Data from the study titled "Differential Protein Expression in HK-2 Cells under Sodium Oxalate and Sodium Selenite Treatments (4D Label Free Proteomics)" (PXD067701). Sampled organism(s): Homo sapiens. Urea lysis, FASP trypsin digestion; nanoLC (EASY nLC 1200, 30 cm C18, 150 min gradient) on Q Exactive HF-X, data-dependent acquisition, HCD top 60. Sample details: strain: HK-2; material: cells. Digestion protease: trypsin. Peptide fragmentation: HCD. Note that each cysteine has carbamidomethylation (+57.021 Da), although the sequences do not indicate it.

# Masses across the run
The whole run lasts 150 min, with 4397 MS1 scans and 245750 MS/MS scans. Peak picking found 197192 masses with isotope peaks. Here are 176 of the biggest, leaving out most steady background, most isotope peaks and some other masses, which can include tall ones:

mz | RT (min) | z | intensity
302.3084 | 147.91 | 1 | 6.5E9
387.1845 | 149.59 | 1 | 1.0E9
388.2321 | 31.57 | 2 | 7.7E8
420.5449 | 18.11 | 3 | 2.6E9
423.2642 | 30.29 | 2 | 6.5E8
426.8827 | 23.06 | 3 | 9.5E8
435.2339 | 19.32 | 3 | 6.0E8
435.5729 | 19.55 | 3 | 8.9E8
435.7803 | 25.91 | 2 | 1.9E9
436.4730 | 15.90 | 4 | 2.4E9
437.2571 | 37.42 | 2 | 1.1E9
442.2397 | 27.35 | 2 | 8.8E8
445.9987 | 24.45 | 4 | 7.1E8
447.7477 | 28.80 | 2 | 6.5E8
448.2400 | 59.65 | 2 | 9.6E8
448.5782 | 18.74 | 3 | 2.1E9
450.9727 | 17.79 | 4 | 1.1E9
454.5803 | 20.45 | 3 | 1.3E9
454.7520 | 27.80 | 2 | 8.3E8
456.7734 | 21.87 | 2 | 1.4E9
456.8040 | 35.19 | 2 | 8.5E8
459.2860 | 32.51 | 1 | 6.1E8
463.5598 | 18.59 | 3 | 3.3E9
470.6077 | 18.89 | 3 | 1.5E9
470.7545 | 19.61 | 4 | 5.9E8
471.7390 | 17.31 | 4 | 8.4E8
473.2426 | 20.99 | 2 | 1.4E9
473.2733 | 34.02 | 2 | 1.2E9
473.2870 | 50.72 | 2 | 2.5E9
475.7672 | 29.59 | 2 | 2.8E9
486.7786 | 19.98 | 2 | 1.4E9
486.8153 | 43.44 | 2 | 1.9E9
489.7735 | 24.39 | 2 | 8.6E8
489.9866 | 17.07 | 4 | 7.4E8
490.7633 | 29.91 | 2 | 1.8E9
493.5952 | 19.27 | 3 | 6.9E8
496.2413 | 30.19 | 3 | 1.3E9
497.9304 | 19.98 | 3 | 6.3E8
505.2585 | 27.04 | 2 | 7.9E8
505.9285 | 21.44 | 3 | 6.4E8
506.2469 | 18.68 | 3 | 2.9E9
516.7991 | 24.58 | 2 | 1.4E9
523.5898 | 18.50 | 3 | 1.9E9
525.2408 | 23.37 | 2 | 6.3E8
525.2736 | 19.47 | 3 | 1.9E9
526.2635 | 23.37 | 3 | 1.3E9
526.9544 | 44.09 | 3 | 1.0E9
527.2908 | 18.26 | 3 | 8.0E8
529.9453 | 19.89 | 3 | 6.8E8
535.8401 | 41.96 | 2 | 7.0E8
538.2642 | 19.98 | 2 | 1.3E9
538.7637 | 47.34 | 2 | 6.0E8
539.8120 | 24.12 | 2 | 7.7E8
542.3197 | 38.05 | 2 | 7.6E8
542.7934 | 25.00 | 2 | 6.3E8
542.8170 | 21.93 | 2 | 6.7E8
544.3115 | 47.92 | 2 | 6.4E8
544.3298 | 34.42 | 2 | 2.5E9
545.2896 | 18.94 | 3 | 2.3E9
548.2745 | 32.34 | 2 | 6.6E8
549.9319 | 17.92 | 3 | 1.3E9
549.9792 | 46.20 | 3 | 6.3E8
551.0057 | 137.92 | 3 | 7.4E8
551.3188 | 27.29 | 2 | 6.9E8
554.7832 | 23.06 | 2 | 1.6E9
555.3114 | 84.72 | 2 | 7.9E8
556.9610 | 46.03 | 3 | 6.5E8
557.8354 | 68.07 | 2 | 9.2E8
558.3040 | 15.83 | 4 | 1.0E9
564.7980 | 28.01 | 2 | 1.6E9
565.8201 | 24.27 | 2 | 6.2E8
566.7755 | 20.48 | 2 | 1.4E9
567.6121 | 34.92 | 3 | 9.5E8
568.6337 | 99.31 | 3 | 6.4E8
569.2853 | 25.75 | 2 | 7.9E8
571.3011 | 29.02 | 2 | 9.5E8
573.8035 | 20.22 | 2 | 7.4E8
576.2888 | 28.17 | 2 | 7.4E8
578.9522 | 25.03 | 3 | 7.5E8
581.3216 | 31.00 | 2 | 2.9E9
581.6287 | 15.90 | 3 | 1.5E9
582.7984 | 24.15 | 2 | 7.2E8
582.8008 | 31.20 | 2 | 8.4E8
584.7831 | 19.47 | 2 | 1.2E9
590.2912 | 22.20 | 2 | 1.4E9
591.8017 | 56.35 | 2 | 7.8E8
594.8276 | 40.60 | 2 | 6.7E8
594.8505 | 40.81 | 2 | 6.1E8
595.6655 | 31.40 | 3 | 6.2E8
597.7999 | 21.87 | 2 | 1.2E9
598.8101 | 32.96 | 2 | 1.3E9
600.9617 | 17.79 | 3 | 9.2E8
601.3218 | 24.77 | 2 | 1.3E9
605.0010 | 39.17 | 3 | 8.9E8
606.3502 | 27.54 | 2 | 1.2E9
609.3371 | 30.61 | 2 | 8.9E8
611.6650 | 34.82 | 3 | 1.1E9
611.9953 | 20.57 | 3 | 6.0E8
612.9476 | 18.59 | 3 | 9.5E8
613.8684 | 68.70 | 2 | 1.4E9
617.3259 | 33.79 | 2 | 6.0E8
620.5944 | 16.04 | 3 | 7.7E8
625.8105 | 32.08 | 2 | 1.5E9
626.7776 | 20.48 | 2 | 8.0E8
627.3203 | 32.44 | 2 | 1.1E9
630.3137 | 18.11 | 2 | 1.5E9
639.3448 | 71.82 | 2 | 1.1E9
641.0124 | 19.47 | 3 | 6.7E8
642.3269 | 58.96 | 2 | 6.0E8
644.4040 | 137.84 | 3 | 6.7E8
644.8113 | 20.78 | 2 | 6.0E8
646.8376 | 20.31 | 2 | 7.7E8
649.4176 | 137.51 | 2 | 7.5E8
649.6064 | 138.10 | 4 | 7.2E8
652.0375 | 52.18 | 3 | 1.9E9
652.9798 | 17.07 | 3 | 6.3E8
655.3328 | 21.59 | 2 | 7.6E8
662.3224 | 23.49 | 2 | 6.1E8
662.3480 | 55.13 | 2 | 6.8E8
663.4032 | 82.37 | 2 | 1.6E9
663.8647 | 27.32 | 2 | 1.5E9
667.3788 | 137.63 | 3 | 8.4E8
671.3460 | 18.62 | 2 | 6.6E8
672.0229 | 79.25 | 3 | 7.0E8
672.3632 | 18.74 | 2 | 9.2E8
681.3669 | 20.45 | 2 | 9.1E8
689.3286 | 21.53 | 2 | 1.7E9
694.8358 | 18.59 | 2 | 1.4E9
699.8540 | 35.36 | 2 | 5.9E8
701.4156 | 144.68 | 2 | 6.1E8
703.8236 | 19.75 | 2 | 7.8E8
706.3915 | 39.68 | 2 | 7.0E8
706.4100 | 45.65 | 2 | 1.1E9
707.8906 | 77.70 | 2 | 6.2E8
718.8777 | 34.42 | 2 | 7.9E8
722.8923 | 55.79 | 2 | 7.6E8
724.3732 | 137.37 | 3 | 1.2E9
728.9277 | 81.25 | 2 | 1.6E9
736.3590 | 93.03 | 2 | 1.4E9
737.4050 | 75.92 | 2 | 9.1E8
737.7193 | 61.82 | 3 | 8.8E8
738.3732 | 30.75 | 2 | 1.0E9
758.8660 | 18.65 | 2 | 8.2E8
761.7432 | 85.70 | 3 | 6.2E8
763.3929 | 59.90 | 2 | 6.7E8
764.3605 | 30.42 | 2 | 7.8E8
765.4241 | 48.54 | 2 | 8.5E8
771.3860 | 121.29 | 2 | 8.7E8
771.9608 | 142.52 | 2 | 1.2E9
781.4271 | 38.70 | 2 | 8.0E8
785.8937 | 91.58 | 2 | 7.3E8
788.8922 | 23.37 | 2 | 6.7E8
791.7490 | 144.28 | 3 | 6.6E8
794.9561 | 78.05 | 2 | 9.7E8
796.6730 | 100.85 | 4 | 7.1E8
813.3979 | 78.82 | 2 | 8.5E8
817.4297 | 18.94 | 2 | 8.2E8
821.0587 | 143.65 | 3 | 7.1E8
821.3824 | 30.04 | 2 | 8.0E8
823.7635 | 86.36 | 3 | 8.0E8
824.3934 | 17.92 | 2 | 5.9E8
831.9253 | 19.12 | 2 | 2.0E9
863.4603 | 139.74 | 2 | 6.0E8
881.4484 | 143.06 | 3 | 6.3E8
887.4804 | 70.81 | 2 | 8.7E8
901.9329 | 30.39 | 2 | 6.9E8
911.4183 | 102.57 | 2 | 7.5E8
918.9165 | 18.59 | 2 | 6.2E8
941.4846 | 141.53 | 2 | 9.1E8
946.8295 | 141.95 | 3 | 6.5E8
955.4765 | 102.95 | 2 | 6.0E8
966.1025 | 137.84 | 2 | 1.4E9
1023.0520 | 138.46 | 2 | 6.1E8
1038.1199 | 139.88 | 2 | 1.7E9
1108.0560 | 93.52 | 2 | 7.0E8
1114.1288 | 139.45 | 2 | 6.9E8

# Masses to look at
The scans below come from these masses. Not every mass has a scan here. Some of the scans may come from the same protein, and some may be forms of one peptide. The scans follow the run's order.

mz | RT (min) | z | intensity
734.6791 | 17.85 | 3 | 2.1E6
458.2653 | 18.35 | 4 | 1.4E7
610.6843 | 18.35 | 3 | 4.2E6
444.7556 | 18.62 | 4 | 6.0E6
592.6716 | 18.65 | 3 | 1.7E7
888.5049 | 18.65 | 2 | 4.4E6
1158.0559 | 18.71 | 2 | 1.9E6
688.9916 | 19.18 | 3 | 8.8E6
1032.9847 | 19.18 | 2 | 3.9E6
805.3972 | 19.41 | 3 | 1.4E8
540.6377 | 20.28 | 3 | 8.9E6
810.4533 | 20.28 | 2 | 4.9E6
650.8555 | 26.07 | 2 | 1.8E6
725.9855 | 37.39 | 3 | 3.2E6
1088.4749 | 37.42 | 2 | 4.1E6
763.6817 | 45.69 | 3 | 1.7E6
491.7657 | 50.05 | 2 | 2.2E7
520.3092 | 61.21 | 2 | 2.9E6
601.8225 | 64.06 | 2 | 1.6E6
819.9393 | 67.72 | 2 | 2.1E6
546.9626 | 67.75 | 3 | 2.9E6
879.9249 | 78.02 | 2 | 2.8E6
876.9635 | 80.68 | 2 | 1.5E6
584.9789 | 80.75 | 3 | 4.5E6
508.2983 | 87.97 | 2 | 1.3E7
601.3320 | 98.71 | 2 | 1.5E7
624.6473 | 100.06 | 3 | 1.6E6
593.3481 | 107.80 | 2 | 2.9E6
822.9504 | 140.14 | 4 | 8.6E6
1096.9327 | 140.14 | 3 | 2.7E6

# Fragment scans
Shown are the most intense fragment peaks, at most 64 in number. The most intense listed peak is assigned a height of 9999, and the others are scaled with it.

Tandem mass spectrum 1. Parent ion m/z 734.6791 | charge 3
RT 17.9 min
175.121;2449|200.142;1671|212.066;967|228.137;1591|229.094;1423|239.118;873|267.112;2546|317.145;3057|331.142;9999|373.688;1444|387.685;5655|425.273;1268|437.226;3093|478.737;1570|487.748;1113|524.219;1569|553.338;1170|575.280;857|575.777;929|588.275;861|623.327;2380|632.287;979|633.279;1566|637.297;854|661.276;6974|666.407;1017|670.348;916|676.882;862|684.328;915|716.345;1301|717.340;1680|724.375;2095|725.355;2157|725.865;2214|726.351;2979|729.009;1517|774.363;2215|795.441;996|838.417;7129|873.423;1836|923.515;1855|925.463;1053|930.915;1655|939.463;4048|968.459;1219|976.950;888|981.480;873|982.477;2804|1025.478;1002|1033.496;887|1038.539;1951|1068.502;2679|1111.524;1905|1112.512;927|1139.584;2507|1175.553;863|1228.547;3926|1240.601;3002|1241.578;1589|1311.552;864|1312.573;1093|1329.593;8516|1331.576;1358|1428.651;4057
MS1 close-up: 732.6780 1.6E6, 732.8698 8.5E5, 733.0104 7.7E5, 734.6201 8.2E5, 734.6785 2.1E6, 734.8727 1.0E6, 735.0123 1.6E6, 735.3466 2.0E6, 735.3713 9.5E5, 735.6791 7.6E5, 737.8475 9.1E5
Matches:
- HEAEGHIVTCETNTGEVYR - near certain
Source protein: Small nuclear ribonucleoprotein Sm D3 (SNRPD3, P62318)
Peak labels: 175.121 = y1, 623.327 = y5, 724.375 = y6, 838.417 = y7, 939.463 = y8, 1068.502 = y9, 1228.547 = y10, 1329.593 = y11, 1428.651 = y12, 968.459 = y17++, 267.112 = b2, 524.219 = b5, 661.276 = b6, 331.142 = b6++, 774.363 = b7, 387.685 = b7++, 873.423 = b8, 437.226 = b8++, 487.748 = b9++, 632.287 = b11++, 1312.573 = y11-NH3, 478.737 = b9-H2O++, 239.118 = a2, 633.279 = a6, 729.009 = precursor-NH3+++

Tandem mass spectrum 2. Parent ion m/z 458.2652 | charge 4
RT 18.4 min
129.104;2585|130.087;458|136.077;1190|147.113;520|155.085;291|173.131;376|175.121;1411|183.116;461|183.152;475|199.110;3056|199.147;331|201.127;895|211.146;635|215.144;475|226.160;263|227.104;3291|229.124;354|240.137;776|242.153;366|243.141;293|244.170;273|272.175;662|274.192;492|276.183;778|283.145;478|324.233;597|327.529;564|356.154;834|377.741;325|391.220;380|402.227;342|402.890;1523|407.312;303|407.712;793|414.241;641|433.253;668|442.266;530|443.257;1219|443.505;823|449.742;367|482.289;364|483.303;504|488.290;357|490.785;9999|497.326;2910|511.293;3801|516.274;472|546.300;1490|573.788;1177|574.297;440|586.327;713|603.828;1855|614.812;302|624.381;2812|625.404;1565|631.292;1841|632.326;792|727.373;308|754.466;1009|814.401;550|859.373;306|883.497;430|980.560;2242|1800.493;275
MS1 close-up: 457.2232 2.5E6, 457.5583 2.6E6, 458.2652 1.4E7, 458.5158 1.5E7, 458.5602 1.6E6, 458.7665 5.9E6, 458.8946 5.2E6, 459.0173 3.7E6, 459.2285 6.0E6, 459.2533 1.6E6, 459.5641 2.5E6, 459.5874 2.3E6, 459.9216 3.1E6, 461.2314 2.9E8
Matches:
- DGKPLLPEPEEKPKPR - near certain
Source protein: Calpastatin (CAST, P20810)
Peak labels: 175.121 = y1, 272.175 = y2, 497.326 = y4, 754.466 = y6, 377.741 = y6++, 883.497 = y7, 442.266 = y7++, 980.560 = y8, 490.785 = y8++, 327.529 = y8+++, 603.828 = y10++, 402.890 = y10+++, 511.293 = b5, 624.381 = b6, 433.253 = y7-H2O++, 546.300 = y9-H2O++, 283.145 = b3-H2O, 183.152 = internal-PL-CO, 199.110 = internal-PE-CO, 211.146 = internal-PL, 226.160 = internal-KP, 227.104 = internal-PE, 324.233 = internal-PLL

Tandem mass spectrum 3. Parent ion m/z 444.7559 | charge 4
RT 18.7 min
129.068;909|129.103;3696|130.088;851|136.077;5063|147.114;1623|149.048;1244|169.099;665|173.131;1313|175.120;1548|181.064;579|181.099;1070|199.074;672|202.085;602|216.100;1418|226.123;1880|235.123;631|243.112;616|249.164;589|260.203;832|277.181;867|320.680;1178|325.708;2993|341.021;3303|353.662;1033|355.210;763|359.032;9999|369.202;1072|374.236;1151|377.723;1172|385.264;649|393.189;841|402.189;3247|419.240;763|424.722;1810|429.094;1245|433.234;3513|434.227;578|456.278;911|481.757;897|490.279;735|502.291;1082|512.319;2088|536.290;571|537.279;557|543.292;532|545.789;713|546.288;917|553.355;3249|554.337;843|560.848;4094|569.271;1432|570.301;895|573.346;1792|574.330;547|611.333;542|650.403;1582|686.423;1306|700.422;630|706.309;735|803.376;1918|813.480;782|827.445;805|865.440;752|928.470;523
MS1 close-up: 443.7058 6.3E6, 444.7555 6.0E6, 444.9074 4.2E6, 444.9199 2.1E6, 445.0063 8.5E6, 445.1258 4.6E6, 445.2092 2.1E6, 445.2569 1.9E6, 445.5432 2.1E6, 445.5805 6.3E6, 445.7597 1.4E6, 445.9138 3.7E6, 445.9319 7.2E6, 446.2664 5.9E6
Matches:
- RKEEPPQPQLANGALK - near certain
Source protein: GEL complex subunit OPTI (RAB5IF, Q9BUV8)
Peak labels: 147.114 = y1, 260.203 = y2, 502.291 = y5, 573.346 = y6, 686.423 = y7, 456.278 = y9++, 543.292 = b4, 320.680 = b5++, 369.202 = b6++, 865.440 = b7, 433.234 = b7++, 481.757 = b8++, 545.789 = b9++, 129.103 = y1-H2O, 130.088 = y1-NH3, 424.722 = b7-NH3++, 537.279 = b9-NH3++, 546.288 = b9++ M+1

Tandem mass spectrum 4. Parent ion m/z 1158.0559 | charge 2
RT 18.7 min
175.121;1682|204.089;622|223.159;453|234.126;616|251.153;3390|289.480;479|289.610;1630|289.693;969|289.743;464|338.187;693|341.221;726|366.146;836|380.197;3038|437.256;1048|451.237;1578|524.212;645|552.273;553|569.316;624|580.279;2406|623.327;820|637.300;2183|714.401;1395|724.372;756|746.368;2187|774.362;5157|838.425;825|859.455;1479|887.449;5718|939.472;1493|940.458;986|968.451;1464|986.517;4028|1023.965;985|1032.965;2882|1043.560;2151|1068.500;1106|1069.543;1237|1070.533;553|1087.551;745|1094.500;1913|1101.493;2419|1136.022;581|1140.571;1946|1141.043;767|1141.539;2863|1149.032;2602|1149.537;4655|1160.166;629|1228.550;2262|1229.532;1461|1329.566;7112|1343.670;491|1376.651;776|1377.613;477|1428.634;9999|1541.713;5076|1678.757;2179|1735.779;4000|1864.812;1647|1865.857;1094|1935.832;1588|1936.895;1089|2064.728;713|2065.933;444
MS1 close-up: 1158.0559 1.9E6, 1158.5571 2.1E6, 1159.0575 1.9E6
Against scan 1, this peptide measures about 113.08 Da heavier. Shared peaks include scan 1's y6, y7, y8, y9, y10, y11, y12 and y17++. Shifted by that mass: scan 1's b2 to 380.197 (b3 here), b5 to 637.300 (b6 here), b6 to 774.362 (b7 here), b7 to 887.449 (b8 here), b8 to 986.517 (b9 here).
Matches:
- LHEAEGHIVTCETNTGEVYR - near certain
Source protein: Small nuclear ribonucleoprotein Sm D3 (SNRPD3, P62318)
Peak labels: 175.121 = y1, 338.187 = y2, 437.256 = y3, 623.327 = y5, 724.372 = y6, 838.425 = y7, 939.472 = y8, 1068.500 = y9, 1228.550 = y10, 1329.566 = y11, 1428.634 = y12, 1541.713 = y13, 1678.757 = y14, 1735.779 = y15, 968.451 = y17++, 1032.965 = y18++, 1101.493 = y19++, 251.153 = b2, 380.197 = b3, 451.237 = b4, 580.279 = b5, 637.300 = b6, 774.362 = b7, 887.449 = b8, 986.517 = b9, 1087.551 = b10, 1376.651 = b12, 1023.965 = y18-H2O++, 1069.543 = b10-H2O, 223.159 = a2, 746.368 = a7, 859.455 = a8, 1149.032 = precursor-H2O++, 1149.537 = precursor-NH3++

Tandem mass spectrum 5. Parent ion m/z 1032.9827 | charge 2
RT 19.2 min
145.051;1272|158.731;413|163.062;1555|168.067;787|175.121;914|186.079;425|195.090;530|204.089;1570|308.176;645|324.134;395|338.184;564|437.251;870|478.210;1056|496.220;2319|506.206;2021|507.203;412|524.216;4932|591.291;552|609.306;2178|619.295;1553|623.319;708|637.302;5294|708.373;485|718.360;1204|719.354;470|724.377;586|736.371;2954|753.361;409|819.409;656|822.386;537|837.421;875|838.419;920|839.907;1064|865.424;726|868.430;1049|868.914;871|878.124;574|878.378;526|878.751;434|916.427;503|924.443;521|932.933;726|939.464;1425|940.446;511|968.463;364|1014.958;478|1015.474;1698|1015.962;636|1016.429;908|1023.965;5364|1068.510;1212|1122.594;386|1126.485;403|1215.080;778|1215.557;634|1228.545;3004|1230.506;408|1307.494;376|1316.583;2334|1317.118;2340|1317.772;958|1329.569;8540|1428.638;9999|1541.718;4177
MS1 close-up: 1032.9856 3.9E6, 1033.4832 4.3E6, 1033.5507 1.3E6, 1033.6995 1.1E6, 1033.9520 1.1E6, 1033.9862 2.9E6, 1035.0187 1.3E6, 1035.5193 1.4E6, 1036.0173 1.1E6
Relative to scan 1, the neutral mass is about 137.06 Da lighter. Shared peaks include that scan's y6, y7, y8, y9, y10, y11, y12 and y17++. Moved by the same mass: scan 1's b6 to 524.216 (b5 here), b7 to 637.302 (b6 here), b8 to 736.371 (b7 here).
Matches:
- EAEGHIVTCETNTGEVYR - near certain
Source protein: Small nuclear ribonucleoprotein Sm D3 (SNRPD3, P62318)
Peak labels: 175.121 = y1, 338.184 = y2, 437.251 = y3, 623.319 = y5, 724.377 = y6, 838.419 = y7, 939.464 = y8, 1068.510 = y9, 1228.545 = y10, 1329.569 = y11, 1428.638 = y12, 1541.718 = y13, 839.907 = y14++, 868.430 = y15++, 932.933 = y16++, 968.463 = y17++, 524.216 = b5, 637.302 = b6, 736.371 = b7, 837.421 = b8, 1126.485 = b10, 924.443 = y16-NH3++, 506.206 = b5-H2O, 619.295 = b6-H2O, 718.360 = b7-H2O, 819.409 = b8-H2O, 496.220 = a5, 609.306 = a6, 708.373 = a7, 1023.965 = precursor-H2O++, 195.090 = internal-GH, 308.176 = internal-GHI, 324.134 = internal-EGH

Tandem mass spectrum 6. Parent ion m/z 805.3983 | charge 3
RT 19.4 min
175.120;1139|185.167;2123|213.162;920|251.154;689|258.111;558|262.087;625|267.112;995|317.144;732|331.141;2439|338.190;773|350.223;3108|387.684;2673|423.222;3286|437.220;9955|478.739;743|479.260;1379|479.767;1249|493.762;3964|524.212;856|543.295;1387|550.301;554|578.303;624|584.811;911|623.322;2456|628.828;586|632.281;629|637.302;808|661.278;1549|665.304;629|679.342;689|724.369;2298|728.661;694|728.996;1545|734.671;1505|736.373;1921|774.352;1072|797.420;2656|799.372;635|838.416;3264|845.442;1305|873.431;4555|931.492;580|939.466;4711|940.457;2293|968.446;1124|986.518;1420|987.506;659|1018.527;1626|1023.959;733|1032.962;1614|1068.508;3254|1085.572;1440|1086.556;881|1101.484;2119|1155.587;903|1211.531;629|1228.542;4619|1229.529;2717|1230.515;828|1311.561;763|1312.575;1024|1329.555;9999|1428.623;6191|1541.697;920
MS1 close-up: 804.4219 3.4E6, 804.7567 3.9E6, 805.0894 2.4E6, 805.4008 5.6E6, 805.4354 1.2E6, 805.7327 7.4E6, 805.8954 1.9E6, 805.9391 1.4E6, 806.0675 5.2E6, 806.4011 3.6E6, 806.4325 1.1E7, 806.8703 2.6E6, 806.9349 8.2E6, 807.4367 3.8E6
Against scan 4, the neutral mass is about 99.08 Da heavier. Shared peaks include scan 4's y9, y10, y11, y12, y13, y17++, y18++ and y19++. Moved by the same mass: that scan's b2 to 350.223 (b3 here), b4 to 550.301 (b5 here), b5 to 679.342 (b6 here), b6 to 736.373 (b7 here), b7 to 873.431 (b8 here).
Matches:
- VLHEAEGHIVTCETNTGEVYR - near certain
Source protein: Small nuclear ribonucleoprotein Sm D3 (SNRPD3, P62318)
Peak labels: 175.120 = y1, 338.190 = y2, 623.322 = y5, 724.369 = y6, 838.416 = y7, 939.466 = y8, 1068.508 = y9, 1228.542 = y10, 1329.555 = y11, 665.304 = y11++, 1428.623 = y12, 1541.697 = y13, 968.446 = y17++, 1032.962 = y18++, 1101.484 = y19++, 734.671 = y19+++, 213.162 = b2, 350.223 = b3, 479.260 = b4, 550.301 = b5, 679.342 = b6, 736.373 = b7, 873.431 = b8, 437.220 = b8++, 986.518 = b9, 493.762 = b9++, 1085.572 = b10, 543.295 = b10++, 1211.531 = y10-NH3, 1311.561 = y11-H2O, 1312.575 = y11-NH3, 1023.959 = y18-H2O++, 584.811 = b11-H2O++, 185.167 = a2, 799.372 = precursor-H2O+++, 251.154 = internal-LH, 258.111 = internal-AEG, 262.087 = internal-TC, 267.112 = internal-HE

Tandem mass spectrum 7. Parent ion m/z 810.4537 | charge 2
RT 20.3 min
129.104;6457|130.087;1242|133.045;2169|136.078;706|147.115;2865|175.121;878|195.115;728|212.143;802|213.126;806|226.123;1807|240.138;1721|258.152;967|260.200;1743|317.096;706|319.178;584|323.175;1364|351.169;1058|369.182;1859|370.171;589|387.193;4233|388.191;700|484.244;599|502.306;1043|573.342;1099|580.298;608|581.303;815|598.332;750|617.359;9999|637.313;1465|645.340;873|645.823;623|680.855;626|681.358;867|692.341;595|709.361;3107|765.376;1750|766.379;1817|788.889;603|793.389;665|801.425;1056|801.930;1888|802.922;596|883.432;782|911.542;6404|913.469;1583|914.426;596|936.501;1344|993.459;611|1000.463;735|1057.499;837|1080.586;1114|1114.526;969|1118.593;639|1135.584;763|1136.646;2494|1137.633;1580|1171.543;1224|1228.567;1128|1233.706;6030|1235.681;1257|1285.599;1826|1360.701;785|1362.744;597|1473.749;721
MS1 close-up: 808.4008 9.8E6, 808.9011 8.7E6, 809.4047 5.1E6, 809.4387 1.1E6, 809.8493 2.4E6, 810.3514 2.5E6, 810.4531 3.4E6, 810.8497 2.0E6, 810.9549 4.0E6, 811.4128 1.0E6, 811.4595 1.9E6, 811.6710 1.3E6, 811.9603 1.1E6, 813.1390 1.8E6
Against scan 3, the neutral mass is about 156.10 Da lighter. Recurring here: that scan's y1, y2 and y6. Shifted by that mass: scan 3's b4 to 387.193 (b3 here).
Matches:
- KEEPPQPQLANGALK - near certain
Source protein: GEL complex subunit OPTI (RAB5IF, Q9BUV8)
Peak labels: 147.115 = y1, 260.200 = y2, 502.306 = y5, 573.342 = y6, 911.542 = y9, 1136.646 = y11, 1233.706 = y12, 617.359 = y12++, 1362.744 = y13, 258.152 = b2, 387.193 = b3, 484.244 = b4, 581.303 = b5, 709.361 = b6, 1118.593 = b10, 645.340 = b12++, 1360.701 = b13, 680.855 = b13++, 129.104 = y1-H2O, 130.087 = y1-NH3, 240.138 = b2-H2O, 369.182 = b3-H2O, 370.171 = b3-NH3, 692.341 = b6-NH3, 801.930 = precursor-NH3++, 195.115 = internal-PP, 226.123 = internal-PQ, 323.175 = internal-PPQ, 681.358 = b13++ M+1

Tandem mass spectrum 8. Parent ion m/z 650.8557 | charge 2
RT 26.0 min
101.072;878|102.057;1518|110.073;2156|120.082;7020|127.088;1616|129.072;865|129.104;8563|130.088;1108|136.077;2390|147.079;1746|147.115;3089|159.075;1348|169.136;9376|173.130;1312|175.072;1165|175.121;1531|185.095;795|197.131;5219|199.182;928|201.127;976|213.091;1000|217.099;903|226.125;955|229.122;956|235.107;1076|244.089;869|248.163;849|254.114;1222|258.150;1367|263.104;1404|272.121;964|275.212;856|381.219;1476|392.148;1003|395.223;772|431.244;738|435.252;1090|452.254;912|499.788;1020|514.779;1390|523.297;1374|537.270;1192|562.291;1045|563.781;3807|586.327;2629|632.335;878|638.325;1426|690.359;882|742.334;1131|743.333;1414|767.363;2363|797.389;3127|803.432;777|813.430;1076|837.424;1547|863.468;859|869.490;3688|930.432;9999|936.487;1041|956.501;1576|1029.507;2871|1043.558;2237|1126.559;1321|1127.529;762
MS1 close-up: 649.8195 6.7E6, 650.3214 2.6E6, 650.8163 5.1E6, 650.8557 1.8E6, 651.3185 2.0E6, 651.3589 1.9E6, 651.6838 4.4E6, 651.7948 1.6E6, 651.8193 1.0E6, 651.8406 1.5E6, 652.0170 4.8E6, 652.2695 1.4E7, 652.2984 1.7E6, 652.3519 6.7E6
Matches:
- SAVSSPLLDQQR - likely
Source protein: Zinc finger CCCH domain-containing protein 13 (ZC3H13, Q5T200), if the peptide is right
Peak labels: 175.121 = y1, 431.244 = y3, 869.490 = y7, 435.252 = y7++, 956.501 = y8, 1043.558 = y9, 159.075 = b2, 258.150 = b3, 1126.559 = b11, 101.072 = imm Q

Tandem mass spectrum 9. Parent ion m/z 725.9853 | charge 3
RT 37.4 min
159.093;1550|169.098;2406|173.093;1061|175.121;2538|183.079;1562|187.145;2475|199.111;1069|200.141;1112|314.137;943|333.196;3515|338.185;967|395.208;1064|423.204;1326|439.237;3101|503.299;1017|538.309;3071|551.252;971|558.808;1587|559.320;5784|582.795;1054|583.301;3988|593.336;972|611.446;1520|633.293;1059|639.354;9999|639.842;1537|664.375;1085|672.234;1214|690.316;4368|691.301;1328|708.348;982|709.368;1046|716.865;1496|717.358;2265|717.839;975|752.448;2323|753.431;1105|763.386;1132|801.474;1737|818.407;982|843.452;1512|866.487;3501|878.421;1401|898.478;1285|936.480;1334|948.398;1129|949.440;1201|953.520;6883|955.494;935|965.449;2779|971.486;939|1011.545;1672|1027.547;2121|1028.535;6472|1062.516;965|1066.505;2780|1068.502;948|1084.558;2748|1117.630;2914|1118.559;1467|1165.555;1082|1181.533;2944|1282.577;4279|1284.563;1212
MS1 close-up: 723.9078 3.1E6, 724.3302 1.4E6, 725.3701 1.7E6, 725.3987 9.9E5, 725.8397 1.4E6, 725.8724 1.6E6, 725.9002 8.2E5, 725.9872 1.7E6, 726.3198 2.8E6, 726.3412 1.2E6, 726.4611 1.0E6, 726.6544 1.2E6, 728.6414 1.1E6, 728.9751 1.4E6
Matches:
- EAEDNMNCQMSNITVTYR - very likely
Source protein: Small nuclear ribonucleoprotein Sm D3 (SNRPD3, P62318)
Peak labels: 175.121 = y1, 338.185 = y2, 439.237 = y3, 538.309 = y4, 639.354 = y5, 752.448 = y6, 866.487 = y7, 953.520 = y8, 1084.558 = y9, 936.480 = y8-NH3, 183.079 = b2-H2O, 672.234 = b6-H2O, 173.093 = a2

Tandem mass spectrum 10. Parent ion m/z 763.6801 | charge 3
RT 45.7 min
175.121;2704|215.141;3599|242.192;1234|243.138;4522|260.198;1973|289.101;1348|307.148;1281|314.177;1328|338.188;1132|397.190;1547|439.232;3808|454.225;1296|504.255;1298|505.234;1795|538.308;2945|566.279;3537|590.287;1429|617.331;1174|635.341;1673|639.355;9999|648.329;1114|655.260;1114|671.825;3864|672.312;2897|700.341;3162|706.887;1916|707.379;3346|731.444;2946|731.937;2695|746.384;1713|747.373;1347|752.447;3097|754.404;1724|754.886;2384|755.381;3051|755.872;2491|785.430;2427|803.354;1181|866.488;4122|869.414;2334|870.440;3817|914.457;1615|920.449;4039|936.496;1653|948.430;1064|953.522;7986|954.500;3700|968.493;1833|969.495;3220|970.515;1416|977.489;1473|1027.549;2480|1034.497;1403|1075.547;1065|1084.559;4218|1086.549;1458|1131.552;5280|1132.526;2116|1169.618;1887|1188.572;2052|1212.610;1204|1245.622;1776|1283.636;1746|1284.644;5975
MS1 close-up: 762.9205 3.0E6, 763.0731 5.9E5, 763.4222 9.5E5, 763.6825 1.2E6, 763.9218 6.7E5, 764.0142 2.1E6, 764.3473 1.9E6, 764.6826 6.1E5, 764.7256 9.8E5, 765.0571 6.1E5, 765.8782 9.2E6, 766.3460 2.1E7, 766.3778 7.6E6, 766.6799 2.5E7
Against scan 9, this peptide measures about 113.08 Da heavier. The peaks in common include that scan's y2, y3, y4, y5, y6, y7, y8 and y9.
Matches:
- IEAEDNMNCQMSNITVTYR - near certain
Source protein: Small nuclear ribonucleoprotein Sm D3 (SNRPD3, P62318)
Peak labels: 175.121 = y1, 338.188 = y2, 439.232 = y3, 538.308 = y4, 639.355 = y5, 752.447 = y6, 866.488 = y7, 953.522 = y8, 1084.559 = y9, 1212.610 = y10, 243.138 = b2, 314.177 = b3, 936.496 = y8-NH3, 655.260 = b6-NH3, 215.141 = a2

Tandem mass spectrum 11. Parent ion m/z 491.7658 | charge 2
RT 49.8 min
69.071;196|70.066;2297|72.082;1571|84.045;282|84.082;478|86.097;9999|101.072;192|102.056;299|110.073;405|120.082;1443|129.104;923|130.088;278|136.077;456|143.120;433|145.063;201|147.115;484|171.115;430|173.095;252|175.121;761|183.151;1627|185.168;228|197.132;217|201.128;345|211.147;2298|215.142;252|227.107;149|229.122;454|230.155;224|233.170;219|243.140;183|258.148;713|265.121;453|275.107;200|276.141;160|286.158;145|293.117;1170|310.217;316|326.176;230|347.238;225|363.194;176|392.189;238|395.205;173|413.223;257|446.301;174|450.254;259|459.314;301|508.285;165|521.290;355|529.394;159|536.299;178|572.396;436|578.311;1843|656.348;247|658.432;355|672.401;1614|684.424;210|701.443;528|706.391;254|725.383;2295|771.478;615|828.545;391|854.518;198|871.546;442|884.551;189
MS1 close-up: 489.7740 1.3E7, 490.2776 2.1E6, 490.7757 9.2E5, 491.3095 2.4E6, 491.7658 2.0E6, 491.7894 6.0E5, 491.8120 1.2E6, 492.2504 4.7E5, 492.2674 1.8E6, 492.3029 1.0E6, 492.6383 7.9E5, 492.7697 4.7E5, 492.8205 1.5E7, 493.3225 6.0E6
Matches:
- SGIFGAFQR - near certain
Source protein: ATP synthase F(0) complex subunit f, mitochondrial (ATP5MF, P56134)
Peak labels: 175.121 = y1, 450.254 = y3, 521.290 = y4, 578.311 = y5, 725.383 = y6, 363.194 = y6++, 145.063 = b2, 258.148 = b3, 286.158 = y2-NH3, 230.155 = a3, 143.120 = internal-GI-CO, 171.115 = internal-GI, 84.045 = imm Q-NH3, 86.097 = imm L/I, 101.072 = imm Q, 120.082 = imm F

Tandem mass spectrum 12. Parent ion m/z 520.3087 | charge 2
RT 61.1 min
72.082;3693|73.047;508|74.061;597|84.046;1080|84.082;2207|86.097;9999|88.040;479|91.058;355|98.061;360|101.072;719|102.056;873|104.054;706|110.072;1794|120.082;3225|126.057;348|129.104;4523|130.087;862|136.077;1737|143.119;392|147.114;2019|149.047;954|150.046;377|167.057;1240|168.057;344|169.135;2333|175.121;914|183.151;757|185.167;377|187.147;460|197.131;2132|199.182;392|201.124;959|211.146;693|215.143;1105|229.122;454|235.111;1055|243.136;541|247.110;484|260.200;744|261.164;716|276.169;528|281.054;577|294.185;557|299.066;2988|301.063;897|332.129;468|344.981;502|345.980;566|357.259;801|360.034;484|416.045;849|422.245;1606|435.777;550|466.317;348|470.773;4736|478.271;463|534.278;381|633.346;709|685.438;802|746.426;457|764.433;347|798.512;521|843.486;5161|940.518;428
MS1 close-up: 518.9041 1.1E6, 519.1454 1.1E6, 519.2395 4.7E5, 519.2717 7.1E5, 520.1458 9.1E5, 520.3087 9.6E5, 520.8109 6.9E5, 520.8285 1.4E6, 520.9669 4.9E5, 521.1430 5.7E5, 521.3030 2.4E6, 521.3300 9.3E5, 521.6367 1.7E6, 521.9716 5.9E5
Matches:
- VPPLVEVMR - very likely
Source protein: Basal cell adhesion molecule (BCAM, P50895)
Peak labels: 175.121 = y1, 534.278 = y4, 633.346 = y5, 746.426 = y6, 843.486 = y7, 422.245 = y7++, 470.773 = y8++, 197.131 = b2, 294.185 = b3, 169.135 = a2, 183.151 = internal-PL-CO, 201.124 = internal-VE-CO, 211.146 = internal-PL, 229.122 = internal-VE, 72.082 = imm V, 84.046 = imm E-H2O, 86.097 = imm L/I, 102.056 = imm E, 104.054 = imm M

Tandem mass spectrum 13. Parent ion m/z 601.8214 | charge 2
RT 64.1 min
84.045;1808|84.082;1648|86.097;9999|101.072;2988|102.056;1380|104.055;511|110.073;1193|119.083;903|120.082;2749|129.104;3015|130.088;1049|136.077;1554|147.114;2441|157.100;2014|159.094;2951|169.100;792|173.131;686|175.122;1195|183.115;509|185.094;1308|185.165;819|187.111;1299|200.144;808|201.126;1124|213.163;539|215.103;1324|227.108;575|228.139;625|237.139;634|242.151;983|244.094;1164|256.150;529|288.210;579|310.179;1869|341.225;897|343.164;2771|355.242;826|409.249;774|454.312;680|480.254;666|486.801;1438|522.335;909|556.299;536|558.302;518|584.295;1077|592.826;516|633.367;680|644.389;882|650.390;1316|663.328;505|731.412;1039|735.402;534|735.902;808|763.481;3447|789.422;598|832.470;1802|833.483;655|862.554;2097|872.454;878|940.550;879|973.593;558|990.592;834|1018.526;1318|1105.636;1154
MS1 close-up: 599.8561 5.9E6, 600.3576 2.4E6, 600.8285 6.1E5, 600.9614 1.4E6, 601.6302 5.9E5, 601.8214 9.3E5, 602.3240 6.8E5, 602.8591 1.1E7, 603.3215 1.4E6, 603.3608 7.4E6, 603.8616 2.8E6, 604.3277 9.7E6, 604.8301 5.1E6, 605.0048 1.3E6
Matches:
- SPWTSPTWLK - near certain
Source protein: Lysosomal acid glucosylceramidase (GBA1, P04062)
Peak labels: 147.114 = y1, 644.389 = y5, 731.412 = y6, 832.470 = y7, 1018.526 = y8, 558.302 = y9++, 185.094 = b2, 129.104 = y1-H2O, 130.088 = y1-NH3, 157.100 = a2, 592.826 = precursor-H2O++, 84.082 = imm K-NH3, 86.097 = imm L/I, 159.094 = imm W

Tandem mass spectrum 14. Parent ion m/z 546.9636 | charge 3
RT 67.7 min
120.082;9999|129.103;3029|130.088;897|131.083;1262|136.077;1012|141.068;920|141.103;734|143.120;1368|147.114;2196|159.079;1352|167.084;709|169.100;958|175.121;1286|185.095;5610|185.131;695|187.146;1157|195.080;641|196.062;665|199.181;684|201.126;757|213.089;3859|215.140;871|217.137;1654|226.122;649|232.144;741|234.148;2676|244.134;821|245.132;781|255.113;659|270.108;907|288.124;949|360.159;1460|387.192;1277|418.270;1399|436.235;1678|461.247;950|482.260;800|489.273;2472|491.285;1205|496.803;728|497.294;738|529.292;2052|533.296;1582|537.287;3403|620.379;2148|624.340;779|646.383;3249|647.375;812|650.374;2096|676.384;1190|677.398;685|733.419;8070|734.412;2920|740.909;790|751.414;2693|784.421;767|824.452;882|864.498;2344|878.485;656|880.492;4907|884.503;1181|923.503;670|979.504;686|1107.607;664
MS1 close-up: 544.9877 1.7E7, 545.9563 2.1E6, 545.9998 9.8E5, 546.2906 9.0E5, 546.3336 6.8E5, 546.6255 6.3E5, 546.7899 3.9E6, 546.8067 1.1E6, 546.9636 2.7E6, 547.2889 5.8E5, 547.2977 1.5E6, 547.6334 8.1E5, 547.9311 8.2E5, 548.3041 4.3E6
Matches:
- ASEMIDKLTLTFNR - near certain
Source protein: ATP synthase F(1) complex subunit gamma, mitochondrial (ATP5F1C, P36542)
Peak labels: 175.121 = y1, 436.235 = y3, 537.287 = y4, 650.374 = y5, 751.414 = y6, 864.498 = y7, 496.803 = y8++, 1107.607 = y9, 676.384 = y11++, 740.909 = y12++, 784.421 = y13++, 159.079 = b2, 288.124 = b3, 733.419 = y6-H2O, 141.068 = b2-H2O, 270.108 = b3-H2O, 131.083 = a2, 120.082 = imm F

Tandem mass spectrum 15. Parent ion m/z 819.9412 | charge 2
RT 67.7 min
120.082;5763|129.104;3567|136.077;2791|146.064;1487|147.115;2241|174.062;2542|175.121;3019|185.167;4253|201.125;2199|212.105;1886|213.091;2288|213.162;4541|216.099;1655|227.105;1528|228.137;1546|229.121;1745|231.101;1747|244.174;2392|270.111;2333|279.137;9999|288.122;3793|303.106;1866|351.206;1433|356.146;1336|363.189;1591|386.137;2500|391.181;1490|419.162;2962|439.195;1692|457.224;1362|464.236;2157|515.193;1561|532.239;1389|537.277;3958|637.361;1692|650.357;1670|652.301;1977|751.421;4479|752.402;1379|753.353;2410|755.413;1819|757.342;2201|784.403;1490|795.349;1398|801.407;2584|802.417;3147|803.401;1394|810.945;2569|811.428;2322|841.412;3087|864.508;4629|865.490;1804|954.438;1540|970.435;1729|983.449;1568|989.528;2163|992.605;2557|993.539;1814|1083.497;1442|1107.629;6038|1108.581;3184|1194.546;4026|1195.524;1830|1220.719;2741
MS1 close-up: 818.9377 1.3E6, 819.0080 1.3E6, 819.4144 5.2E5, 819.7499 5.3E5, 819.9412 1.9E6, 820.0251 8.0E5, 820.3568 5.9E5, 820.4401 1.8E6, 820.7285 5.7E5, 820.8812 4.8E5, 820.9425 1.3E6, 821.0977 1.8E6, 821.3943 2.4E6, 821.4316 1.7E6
Same neutral mass as scan 14, in a different charge state and at about the same time. Recurring here: that scan's b3, y1, y4, y6, y7, y9 and y13++.
Matches:
- ASEMIDKLTLTFNR - near certain
Source protein: ATP synthase F(1) complex subunit gamma, mitochondrial (ATP5F1C, P36542)
Peak labels: 175.121 = y1, 537.277 = y4, 650.357 = y5, 751.421 = y6, 864.508 = y7, 992.605 = y8, 1107.629 = y9, 1220.719 = y10, 784.403 = y13++, 288.122 = b3, 419.162 = b4, 532.239 = b5, 270.111 = b3-H2O, 757.342 = b7-H2O, 810.945 = precursor-H2O++, 811.428 = precursor-NH3++, 120.082 = imm F

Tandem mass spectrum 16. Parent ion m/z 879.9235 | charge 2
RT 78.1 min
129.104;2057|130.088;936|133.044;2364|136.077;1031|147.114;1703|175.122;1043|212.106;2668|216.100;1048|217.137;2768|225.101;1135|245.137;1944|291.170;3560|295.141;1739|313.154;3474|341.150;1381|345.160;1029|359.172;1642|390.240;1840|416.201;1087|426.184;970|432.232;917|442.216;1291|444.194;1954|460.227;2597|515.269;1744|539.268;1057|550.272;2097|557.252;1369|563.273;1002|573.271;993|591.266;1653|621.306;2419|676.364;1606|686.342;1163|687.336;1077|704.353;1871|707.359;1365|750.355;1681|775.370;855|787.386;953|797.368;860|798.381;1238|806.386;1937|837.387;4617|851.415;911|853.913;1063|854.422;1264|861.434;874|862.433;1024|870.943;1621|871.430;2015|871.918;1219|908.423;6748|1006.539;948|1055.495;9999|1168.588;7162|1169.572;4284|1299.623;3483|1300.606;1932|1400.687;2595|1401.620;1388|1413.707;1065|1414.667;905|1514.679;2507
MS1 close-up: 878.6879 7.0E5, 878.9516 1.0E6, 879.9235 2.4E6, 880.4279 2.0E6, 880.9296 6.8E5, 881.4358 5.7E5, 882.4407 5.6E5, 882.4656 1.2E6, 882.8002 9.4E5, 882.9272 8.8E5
Matches:
- FPNTMLFASEACVGSK - near certain
Source protein: Lysosomal acid glucosylceramidase (GBA1, P04062)
Peak labels: 147.114 = y1, 291.170 = y3, 390.240 = y4, 550.272 = y5, 621.306 = y6, 750.355 = y7, 837.387 = y8, 908.423 = y9, 1055.495 = y10, 1168.588 = y11, 1299.623 = y12, 1400.687 = y13, 806.386 = y15++, 359.172 = b3, 460.227 = b4, 591.266 = b5, 704.353 = b6, 851.415 = b7, 129.104 = y1-H2O, 130.088 = y1-NH3, 442.216 = b4-H2O, 686.342 = b6-H2O, 217.137 = a2, 432.232 = a4, 563.273 = a5, 212.106 = internal-PN, 216.100 = internal-NT, 245.137 = internal-ML, 295.141 = internal-PNT-H2O, 313.154 = internal-PNT, 444.194 = internal-PNTM, 133.044 = imm C(cam)

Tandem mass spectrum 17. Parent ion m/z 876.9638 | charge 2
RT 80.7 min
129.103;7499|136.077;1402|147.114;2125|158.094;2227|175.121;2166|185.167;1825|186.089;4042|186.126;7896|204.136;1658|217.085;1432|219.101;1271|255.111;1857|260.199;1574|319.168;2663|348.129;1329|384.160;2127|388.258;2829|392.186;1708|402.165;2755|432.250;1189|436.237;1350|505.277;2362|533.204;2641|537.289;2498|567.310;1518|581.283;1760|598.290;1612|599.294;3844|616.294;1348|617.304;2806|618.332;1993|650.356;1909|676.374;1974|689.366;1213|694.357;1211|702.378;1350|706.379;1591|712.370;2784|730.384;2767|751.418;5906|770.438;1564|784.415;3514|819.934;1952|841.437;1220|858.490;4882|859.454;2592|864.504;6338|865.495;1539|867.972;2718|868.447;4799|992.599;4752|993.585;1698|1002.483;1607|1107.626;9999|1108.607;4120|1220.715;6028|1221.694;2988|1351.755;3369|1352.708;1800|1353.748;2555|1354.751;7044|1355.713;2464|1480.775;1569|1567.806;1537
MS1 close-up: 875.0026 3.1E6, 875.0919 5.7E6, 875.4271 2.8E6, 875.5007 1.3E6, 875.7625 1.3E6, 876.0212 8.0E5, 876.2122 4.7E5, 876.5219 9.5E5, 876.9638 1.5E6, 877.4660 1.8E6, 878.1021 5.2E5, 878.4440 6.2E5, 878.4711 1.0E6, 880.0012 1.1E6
Relative to scan 14, the neutral mass is about 114.04 Da heavier. Recurring here: scan 14's y1, y3, y4, y6, y7, y9, y11++ and y13++. Shifted by that mass: that scan's b3 to 402.165 (b4 here).
Matches:
- NASEMIDKLTLTFNR - near certain
Source protein: ATP synthase F(1) complex subunit gamma, mitochondrial (ATP5F1C, P36542)
Peak labels: 175.121 = y1, 436.237 = y3, 537.289 = y4, 650.356 = y5, 751.418 = y6, 864.504 = y7, 992.599 = y8, 1107.626 = y9, 1220.715 = y10, 1351.755 = y11, 676.374 = y11++, 1480.775 = y12, 1567.806 = y13, 784.415 = y13++, 819.934 = y14++, 186.089 = b2, 402.165 = b4, 533.204 = b5, 1002.483 = b9, 255.111 = b3-H2O, 384.160 = b4-H2O, 158.094 = a2, 868.447 = precursor-NH3++, 217.085 = internal-SE

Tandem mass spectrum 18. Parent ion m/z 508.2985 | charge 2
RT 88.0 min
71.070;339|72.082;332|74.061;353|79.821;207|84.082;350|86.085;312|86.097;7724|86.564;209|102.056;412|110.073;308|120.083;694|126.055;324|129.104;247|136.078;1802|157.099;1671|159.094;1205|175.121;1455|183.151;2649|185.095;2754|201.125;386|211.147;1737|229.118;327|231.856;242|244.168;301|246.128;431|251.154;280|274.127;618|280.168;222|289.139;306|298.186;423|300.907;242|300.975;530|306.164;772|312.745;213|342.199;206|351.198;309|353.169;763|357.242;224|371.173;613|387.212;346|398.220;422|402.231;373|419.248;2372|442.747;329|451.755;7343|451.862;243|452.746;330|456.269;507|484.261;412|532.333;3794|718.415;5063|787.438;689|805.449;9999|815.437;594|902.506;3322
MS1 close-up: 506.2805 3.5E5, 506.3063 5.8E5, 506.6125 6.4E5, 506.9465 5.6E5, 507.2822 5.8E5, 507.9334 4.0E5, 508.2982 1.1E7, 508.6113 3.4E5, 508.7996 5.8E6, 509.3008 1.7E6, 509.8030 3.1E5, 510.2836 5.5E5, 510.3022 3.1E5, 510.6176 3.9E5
Matches:
- LPSWILMR - near certain
Source protein: ATP synthase F(0) complex subunit f, mitochondrial (ATP5MF, P56134)
Peak labels: 175.121 = y1, 306.164 = y2, 419.248 = y3, 532.333 = y4, 718.415 = y5, 805.449 = y6, 902.506 = y7, 451.755 = y7++, 211.147 = b2, 484.261 = b4, 289.139 = y2-NH3, 351.198 = y5-NH3++, 787.438 = y6-H2O, 442.747 = y7-H2O++, 280.168 = b3-H2O, 183.151 = a2, 456.269 = a4, 157.099 = internal-PS-CO, 185.095 = internal-PS, 371.173 = internal-PSW, 86.097 = imm L/I, 159.094 = imm W

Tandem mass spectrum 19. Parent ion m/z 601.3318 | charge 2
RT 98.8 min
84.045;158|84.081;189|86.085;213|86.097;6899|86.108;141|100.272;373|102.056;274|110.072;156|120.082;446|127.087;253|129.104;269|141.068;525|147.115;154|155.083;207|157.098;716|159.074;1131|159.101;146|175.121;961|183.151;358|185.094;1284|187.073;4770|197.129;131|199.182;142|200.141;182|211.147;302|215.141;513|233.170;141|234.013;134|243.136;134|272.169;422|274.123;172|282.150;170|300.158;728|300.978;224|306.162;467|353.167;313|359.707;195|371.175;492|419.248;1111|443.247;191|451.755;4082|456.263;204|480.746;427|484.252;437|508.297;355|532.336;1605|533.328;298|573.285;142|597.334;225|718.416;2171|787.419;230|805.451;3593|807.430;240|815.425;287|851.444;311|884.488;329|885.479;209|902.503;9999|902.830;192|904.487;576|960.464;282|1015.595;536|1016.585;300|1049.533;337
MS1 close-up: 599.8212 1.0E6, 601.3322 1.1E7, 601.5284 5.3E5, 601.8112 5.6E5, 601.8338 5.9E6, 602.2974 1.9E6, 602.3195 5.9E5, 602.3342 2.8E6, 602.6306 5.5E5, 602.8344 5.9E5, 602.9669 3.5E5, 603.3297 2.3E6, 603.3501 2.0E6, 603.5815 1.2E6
Compared with scan 18, the neutral mass is about 186.07 Da heavier. Shared peaks include that scan's y1, y2, y3, y4, y5, y6, y7 and y7++.
Matches:
- GELPSWILMR - near certain
Source protein: ATP synthase F(0) complex subunit f, mitochondrial (ATP5MF, P56134)
Peak labels: 175.121 = y1, 306.162 = y2, 419.248 = y3, 532.336 = y4, 718.416 = y5, 359.707 = y5++, 805.451 = y6, 902.503 = y7, 451.755 = y7++, 1015.595 = y8, 508.297 = y8++, 187.073 = b2, 300.158 = b3, 884.488 = y7-H2O, 885.479 = y7-NH3, 443.247 = y7-NH3++, 282.150 = b3-H2O, 157.098 = internal-PS-CO, 183.151 = internal-LP-CO, 185.094 = internal-PS, 211.147 = internal-LP, 215.141 = internal-EL-CO, 243.136 = internal-EL, 274.123 = internal-SW, 353.167 = internal-PSW-H2O, 371.175 = internal-PSW, 84.045 = imm E-H2O, 86.097 = imm L/I, 102.056 = imm E

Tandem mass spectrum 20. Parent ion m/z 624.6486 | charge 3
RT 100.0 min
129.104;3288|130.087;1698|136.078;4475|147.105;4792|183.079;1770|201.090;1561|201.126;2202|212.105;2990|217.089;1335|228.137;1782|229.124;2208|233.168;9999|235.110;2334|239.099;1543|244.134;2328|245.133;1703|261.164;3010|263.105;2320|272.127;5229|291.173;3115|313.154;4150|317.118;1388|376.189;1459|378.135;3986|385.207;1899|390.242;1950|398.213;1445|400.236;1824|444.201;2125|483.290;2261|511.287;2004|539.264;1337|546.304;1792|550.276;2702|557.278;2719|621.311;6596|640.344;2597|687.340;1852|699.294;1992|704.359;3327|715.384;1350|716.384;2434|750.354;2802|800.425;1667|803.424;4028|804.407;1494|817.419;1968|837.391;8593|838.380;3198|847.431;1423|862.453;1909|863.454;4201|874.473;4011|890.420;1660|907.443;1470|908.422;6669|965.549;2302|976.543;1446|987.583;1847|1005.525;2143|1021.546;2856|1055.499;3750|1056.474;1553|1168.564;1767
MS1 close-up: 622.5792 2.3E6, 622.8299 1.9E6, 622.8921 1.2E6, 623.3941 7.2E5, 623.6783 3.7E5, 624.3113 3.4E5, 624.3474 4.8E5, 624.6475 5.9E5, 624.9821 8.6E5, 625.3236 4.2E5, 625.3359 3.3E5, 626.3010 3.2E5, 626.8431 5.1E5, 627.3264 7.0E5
Against scan 16, this peptide measures about 113.09 Da heavier. Shared peaks include that scan's y4, y5, y6, y7, y8, y9, y10 and y11. Shifted by that mass: that scan's b5 to 704.359 (b6 here).
Matches:
- LFPNTMLFASEACVGSK - near certain
Source protein: Lysosomal acid glucosylceramidase (GBA1, P04062)
Peak labels: 291.173 = y3, 390.242 = y4, 550.276 = y5, 621.311 = y6, 750.354 = y7, 837.391 = y8, 908.422 = y9, 1055.499 = y10, 1168.564 = y11, 261.164 = b2, 704.359 = b6, 129.104 = y1-H2O, 130.087 = y1-NH3, 890.420 = y9-H2O, 687.340 = b6-NH3, 800.425 = b7-NH3, 233.168 = a2, 244.134 = internal-VGS, 313.154 = internal-PNT

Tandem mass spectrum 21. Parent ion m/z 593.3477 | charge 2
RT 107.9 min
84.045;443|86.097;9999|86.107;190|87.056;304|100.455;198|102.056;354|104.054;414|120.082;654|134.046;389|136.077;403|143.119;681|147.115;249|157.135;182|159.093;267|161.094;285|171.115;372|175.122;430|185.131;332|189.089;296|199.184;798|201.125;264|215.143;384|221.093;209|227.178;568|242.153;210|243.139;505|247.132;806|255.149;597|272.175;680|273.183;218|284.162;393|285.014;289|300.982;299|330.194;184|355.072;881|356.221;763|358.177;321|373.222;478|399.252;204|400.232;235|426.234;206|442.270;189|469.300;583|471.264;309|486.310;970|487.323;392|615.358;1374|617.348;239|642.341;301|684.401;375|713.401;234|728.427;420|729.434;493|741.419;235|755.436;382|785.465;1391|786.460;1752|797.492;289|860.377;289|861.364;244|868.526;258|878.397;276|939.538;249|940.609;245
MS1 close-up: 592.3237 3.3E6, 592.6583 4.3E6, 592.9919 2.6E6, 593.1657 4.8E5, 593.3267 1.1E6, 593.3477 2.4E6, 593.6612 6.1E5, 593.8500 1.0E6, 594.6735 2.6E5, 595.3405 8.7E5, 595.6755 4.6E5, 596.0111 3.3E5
Matches:
- LIEIISGAAALD - likely
Source protein: ATP synthase F(1) complex subunit gamma, mitochondrial (ATP5F1C, P36542), if the peptide is right
Peak labels: 134.046 = y1, 247.132 = y2, 227.178 = b2, 356.221 = b3, 469.300 = b4, 797.492 = b8, 868.526 = b9, 939.538 = b10, 199.184 = a2, 84.045 = imm E-H2O, 86.097 = imm L/I, 102.056 = imm E

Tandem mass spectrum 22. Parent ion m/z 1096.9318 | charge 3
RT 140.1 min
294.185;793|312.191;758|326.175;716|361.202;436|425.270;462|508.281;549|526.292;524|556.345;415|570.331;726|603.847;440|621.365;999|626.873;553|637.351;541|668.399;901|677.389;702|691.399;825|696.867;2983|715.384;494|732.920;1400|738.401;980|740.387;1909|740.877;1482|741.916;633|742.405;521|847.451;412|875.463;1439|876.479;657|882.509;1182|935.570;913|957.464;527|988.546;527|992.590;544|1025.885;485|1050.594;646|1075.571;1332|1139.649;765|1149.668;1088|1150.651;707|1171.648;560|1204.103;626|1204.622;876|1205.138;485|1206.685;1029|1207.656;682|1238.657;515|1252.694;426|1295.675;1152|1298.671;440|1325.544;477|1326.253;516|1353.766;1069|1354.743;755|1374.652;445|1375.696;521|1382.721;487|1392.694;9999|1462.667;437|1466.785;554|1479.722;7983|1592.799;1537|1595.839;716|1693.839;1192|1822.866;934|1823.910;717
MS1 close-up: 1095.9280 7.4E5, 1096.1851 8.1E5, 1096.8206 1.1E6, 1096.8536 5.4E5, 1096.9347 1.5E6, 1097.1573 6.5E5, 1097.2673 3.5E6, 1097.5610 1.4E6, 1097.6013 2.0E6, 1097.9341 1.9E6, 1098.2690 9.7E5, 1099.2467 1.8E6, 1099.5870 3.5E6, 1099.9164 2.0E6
Matches:
- DVPLTIKDPAVGFLETISPGYSIHTYLWR - near certain
Source protein: Lysosomal acid glucosylceramidase (GBA1, P04062)
Peak labels: 361.202 = y2, 637.351 = y4, 738.401 = y5, 875.463 = y6, 988.546 = y7, 1075.571 = y8, 1238.657 = y9, 1295.675 = y10, 1392.694 = y11, 696.867 = y11++, 1479.722 = y12, 740.387 = y12++, 1592.799 = y13, 1693.839 = y14, 847.451 = y14++, 1204.103 = y21++, 526.292 = b5, 882.509 = b8, 1050.594 = b10, 1149.668 = b11, 1206.685 = b12, 603.847 = b12++, 1353.766 = b13, 677.389 = b13++, 1595.839 = b15, 1207.656 = b23++, 1375.696 = y11-NH3, 508.281 = b5-H2O, 621.365 = b6-H2O

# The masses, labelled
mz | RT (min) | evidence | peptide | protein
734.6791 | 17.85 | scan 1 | HEAEGHIVTCETNTGEVYR | SNRPD3
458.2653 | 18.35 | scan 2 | DGKPLLPEPEEKPKPR | CAST
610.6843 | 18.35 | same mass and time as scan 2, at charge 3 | DGKPLLPEPEEKPKPR | CAST
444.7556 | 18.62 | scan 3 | RKEEPPQPQLANGALK | RAB5IF
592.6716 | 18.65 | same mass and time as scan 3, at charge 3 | RKEEPPQPQLANGALK | RAB5IF
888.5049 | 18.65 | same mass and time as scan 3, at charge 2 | RKEEPPQPQLANGALK | RAB5IF
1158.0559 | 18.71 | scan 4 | LHEAEGHIVTCETNTGEVYR | SNRPD3
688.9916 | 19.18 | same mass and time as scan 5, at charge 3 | EAEGHIVTCETNTGEVYR | SNRPD3
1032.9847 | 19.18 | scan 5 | EAEGHIVTCETNTGEVYR | SNRPD3
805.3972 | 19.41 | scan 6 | VLHEAEGHIVTCETNTGEVYR | SNRPD3
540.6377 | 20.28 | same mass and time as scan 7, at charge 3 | KEEPPQPQLANGALK | RAB5IF
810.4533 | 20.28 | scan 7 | KEEPPQPQLANGALK | RAB5IF
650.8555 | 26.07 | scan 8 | SAVSSPLLDQQR (uncertain) | ZC3H13, if the peptide is right
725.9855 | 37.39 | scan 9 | EAEDNMNCQMSNITVTYR | SNRPD3
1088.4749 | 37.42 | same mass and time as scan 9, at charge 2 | EAEDNMNCQMSNITVTYR | SNRPD3
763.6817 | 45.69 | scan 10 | IEAEDNMNCQMSNITVTYR | SNRPD3
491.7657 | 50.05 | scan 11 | SGIFGAFQR | ATP5MF
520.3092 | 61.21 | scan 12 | VPPLVEVMR | BCAM
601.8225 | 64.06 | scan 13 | SPWTSPTWLK | GBA1
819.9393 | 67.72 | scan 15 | ASEMIDKLTLTFNR | ATP5F1C
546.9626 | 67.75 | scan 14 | ASEMIDKLTLTFNR | ATP5F1C
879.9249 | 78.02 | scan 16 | FPNTMLFASEACVGSK | GBA1
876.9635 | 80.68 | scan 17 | NASEMIDKLTLTFNR | ATP5F1C
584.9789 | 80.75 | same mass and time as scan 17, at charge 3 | NASEMIDKLTLTFNR | ATP5F1C
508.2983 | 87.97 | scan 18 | LPSWILMR | ATP5MF
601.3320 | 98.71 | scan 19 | GELPSWILMR | ATP5MF
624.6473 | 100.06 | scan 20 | LFPNTMLFASEACVGSK | GBA1
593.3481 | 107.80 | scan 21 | LIEIISGAAALD (uncertain) | ATP5F1C, if the peptide is right
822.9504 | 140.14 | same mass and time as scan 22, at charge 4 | DVPLTIKDPAVGFLETISPGYSIHTYLWR | GBA1
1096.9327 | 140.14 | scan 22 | DVPLTIKDPAVGFLETISPGYSIHTYLWR | GBA1

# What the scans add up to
- Scans 1, 4, 5, 6, 9 and 10: 6 peptides of Small nuclear ribonucleoprotein Sm D3 (SNRPD3, P62318). These scans cover residues 9-29 and 33-51 of its 126 residues.
- Scans 3 and 7: 2 peptides of GEL complex subunit OPTI (RAB5IF, Q9BUV8). These scans cover residues 6-21 of its 137 residues.
- Scans 11, 18 and 19: 3 peptides of ATP synthase F(0) complex subunit f, mitochondrial (ATP5MF, P56134). These scans cover residues 24-33 and 38-46 of its 94 residues.
- Scans 13, 16, 20 and 22: 4 peptides of Lysosomal acid glucosylceramidase (GBA1, P04062). These scans cover residues 216-225, 369-385 and 506-534 of its 536 residues.
- Scans 14, 15 and 17: 2 peptides of ATP synthase F(1) complex subunit gamma, mitochondrial (ATP5F1C, P36542). These scans cover residues 263-277 of its 298 residues. Scan 21 may belong here too.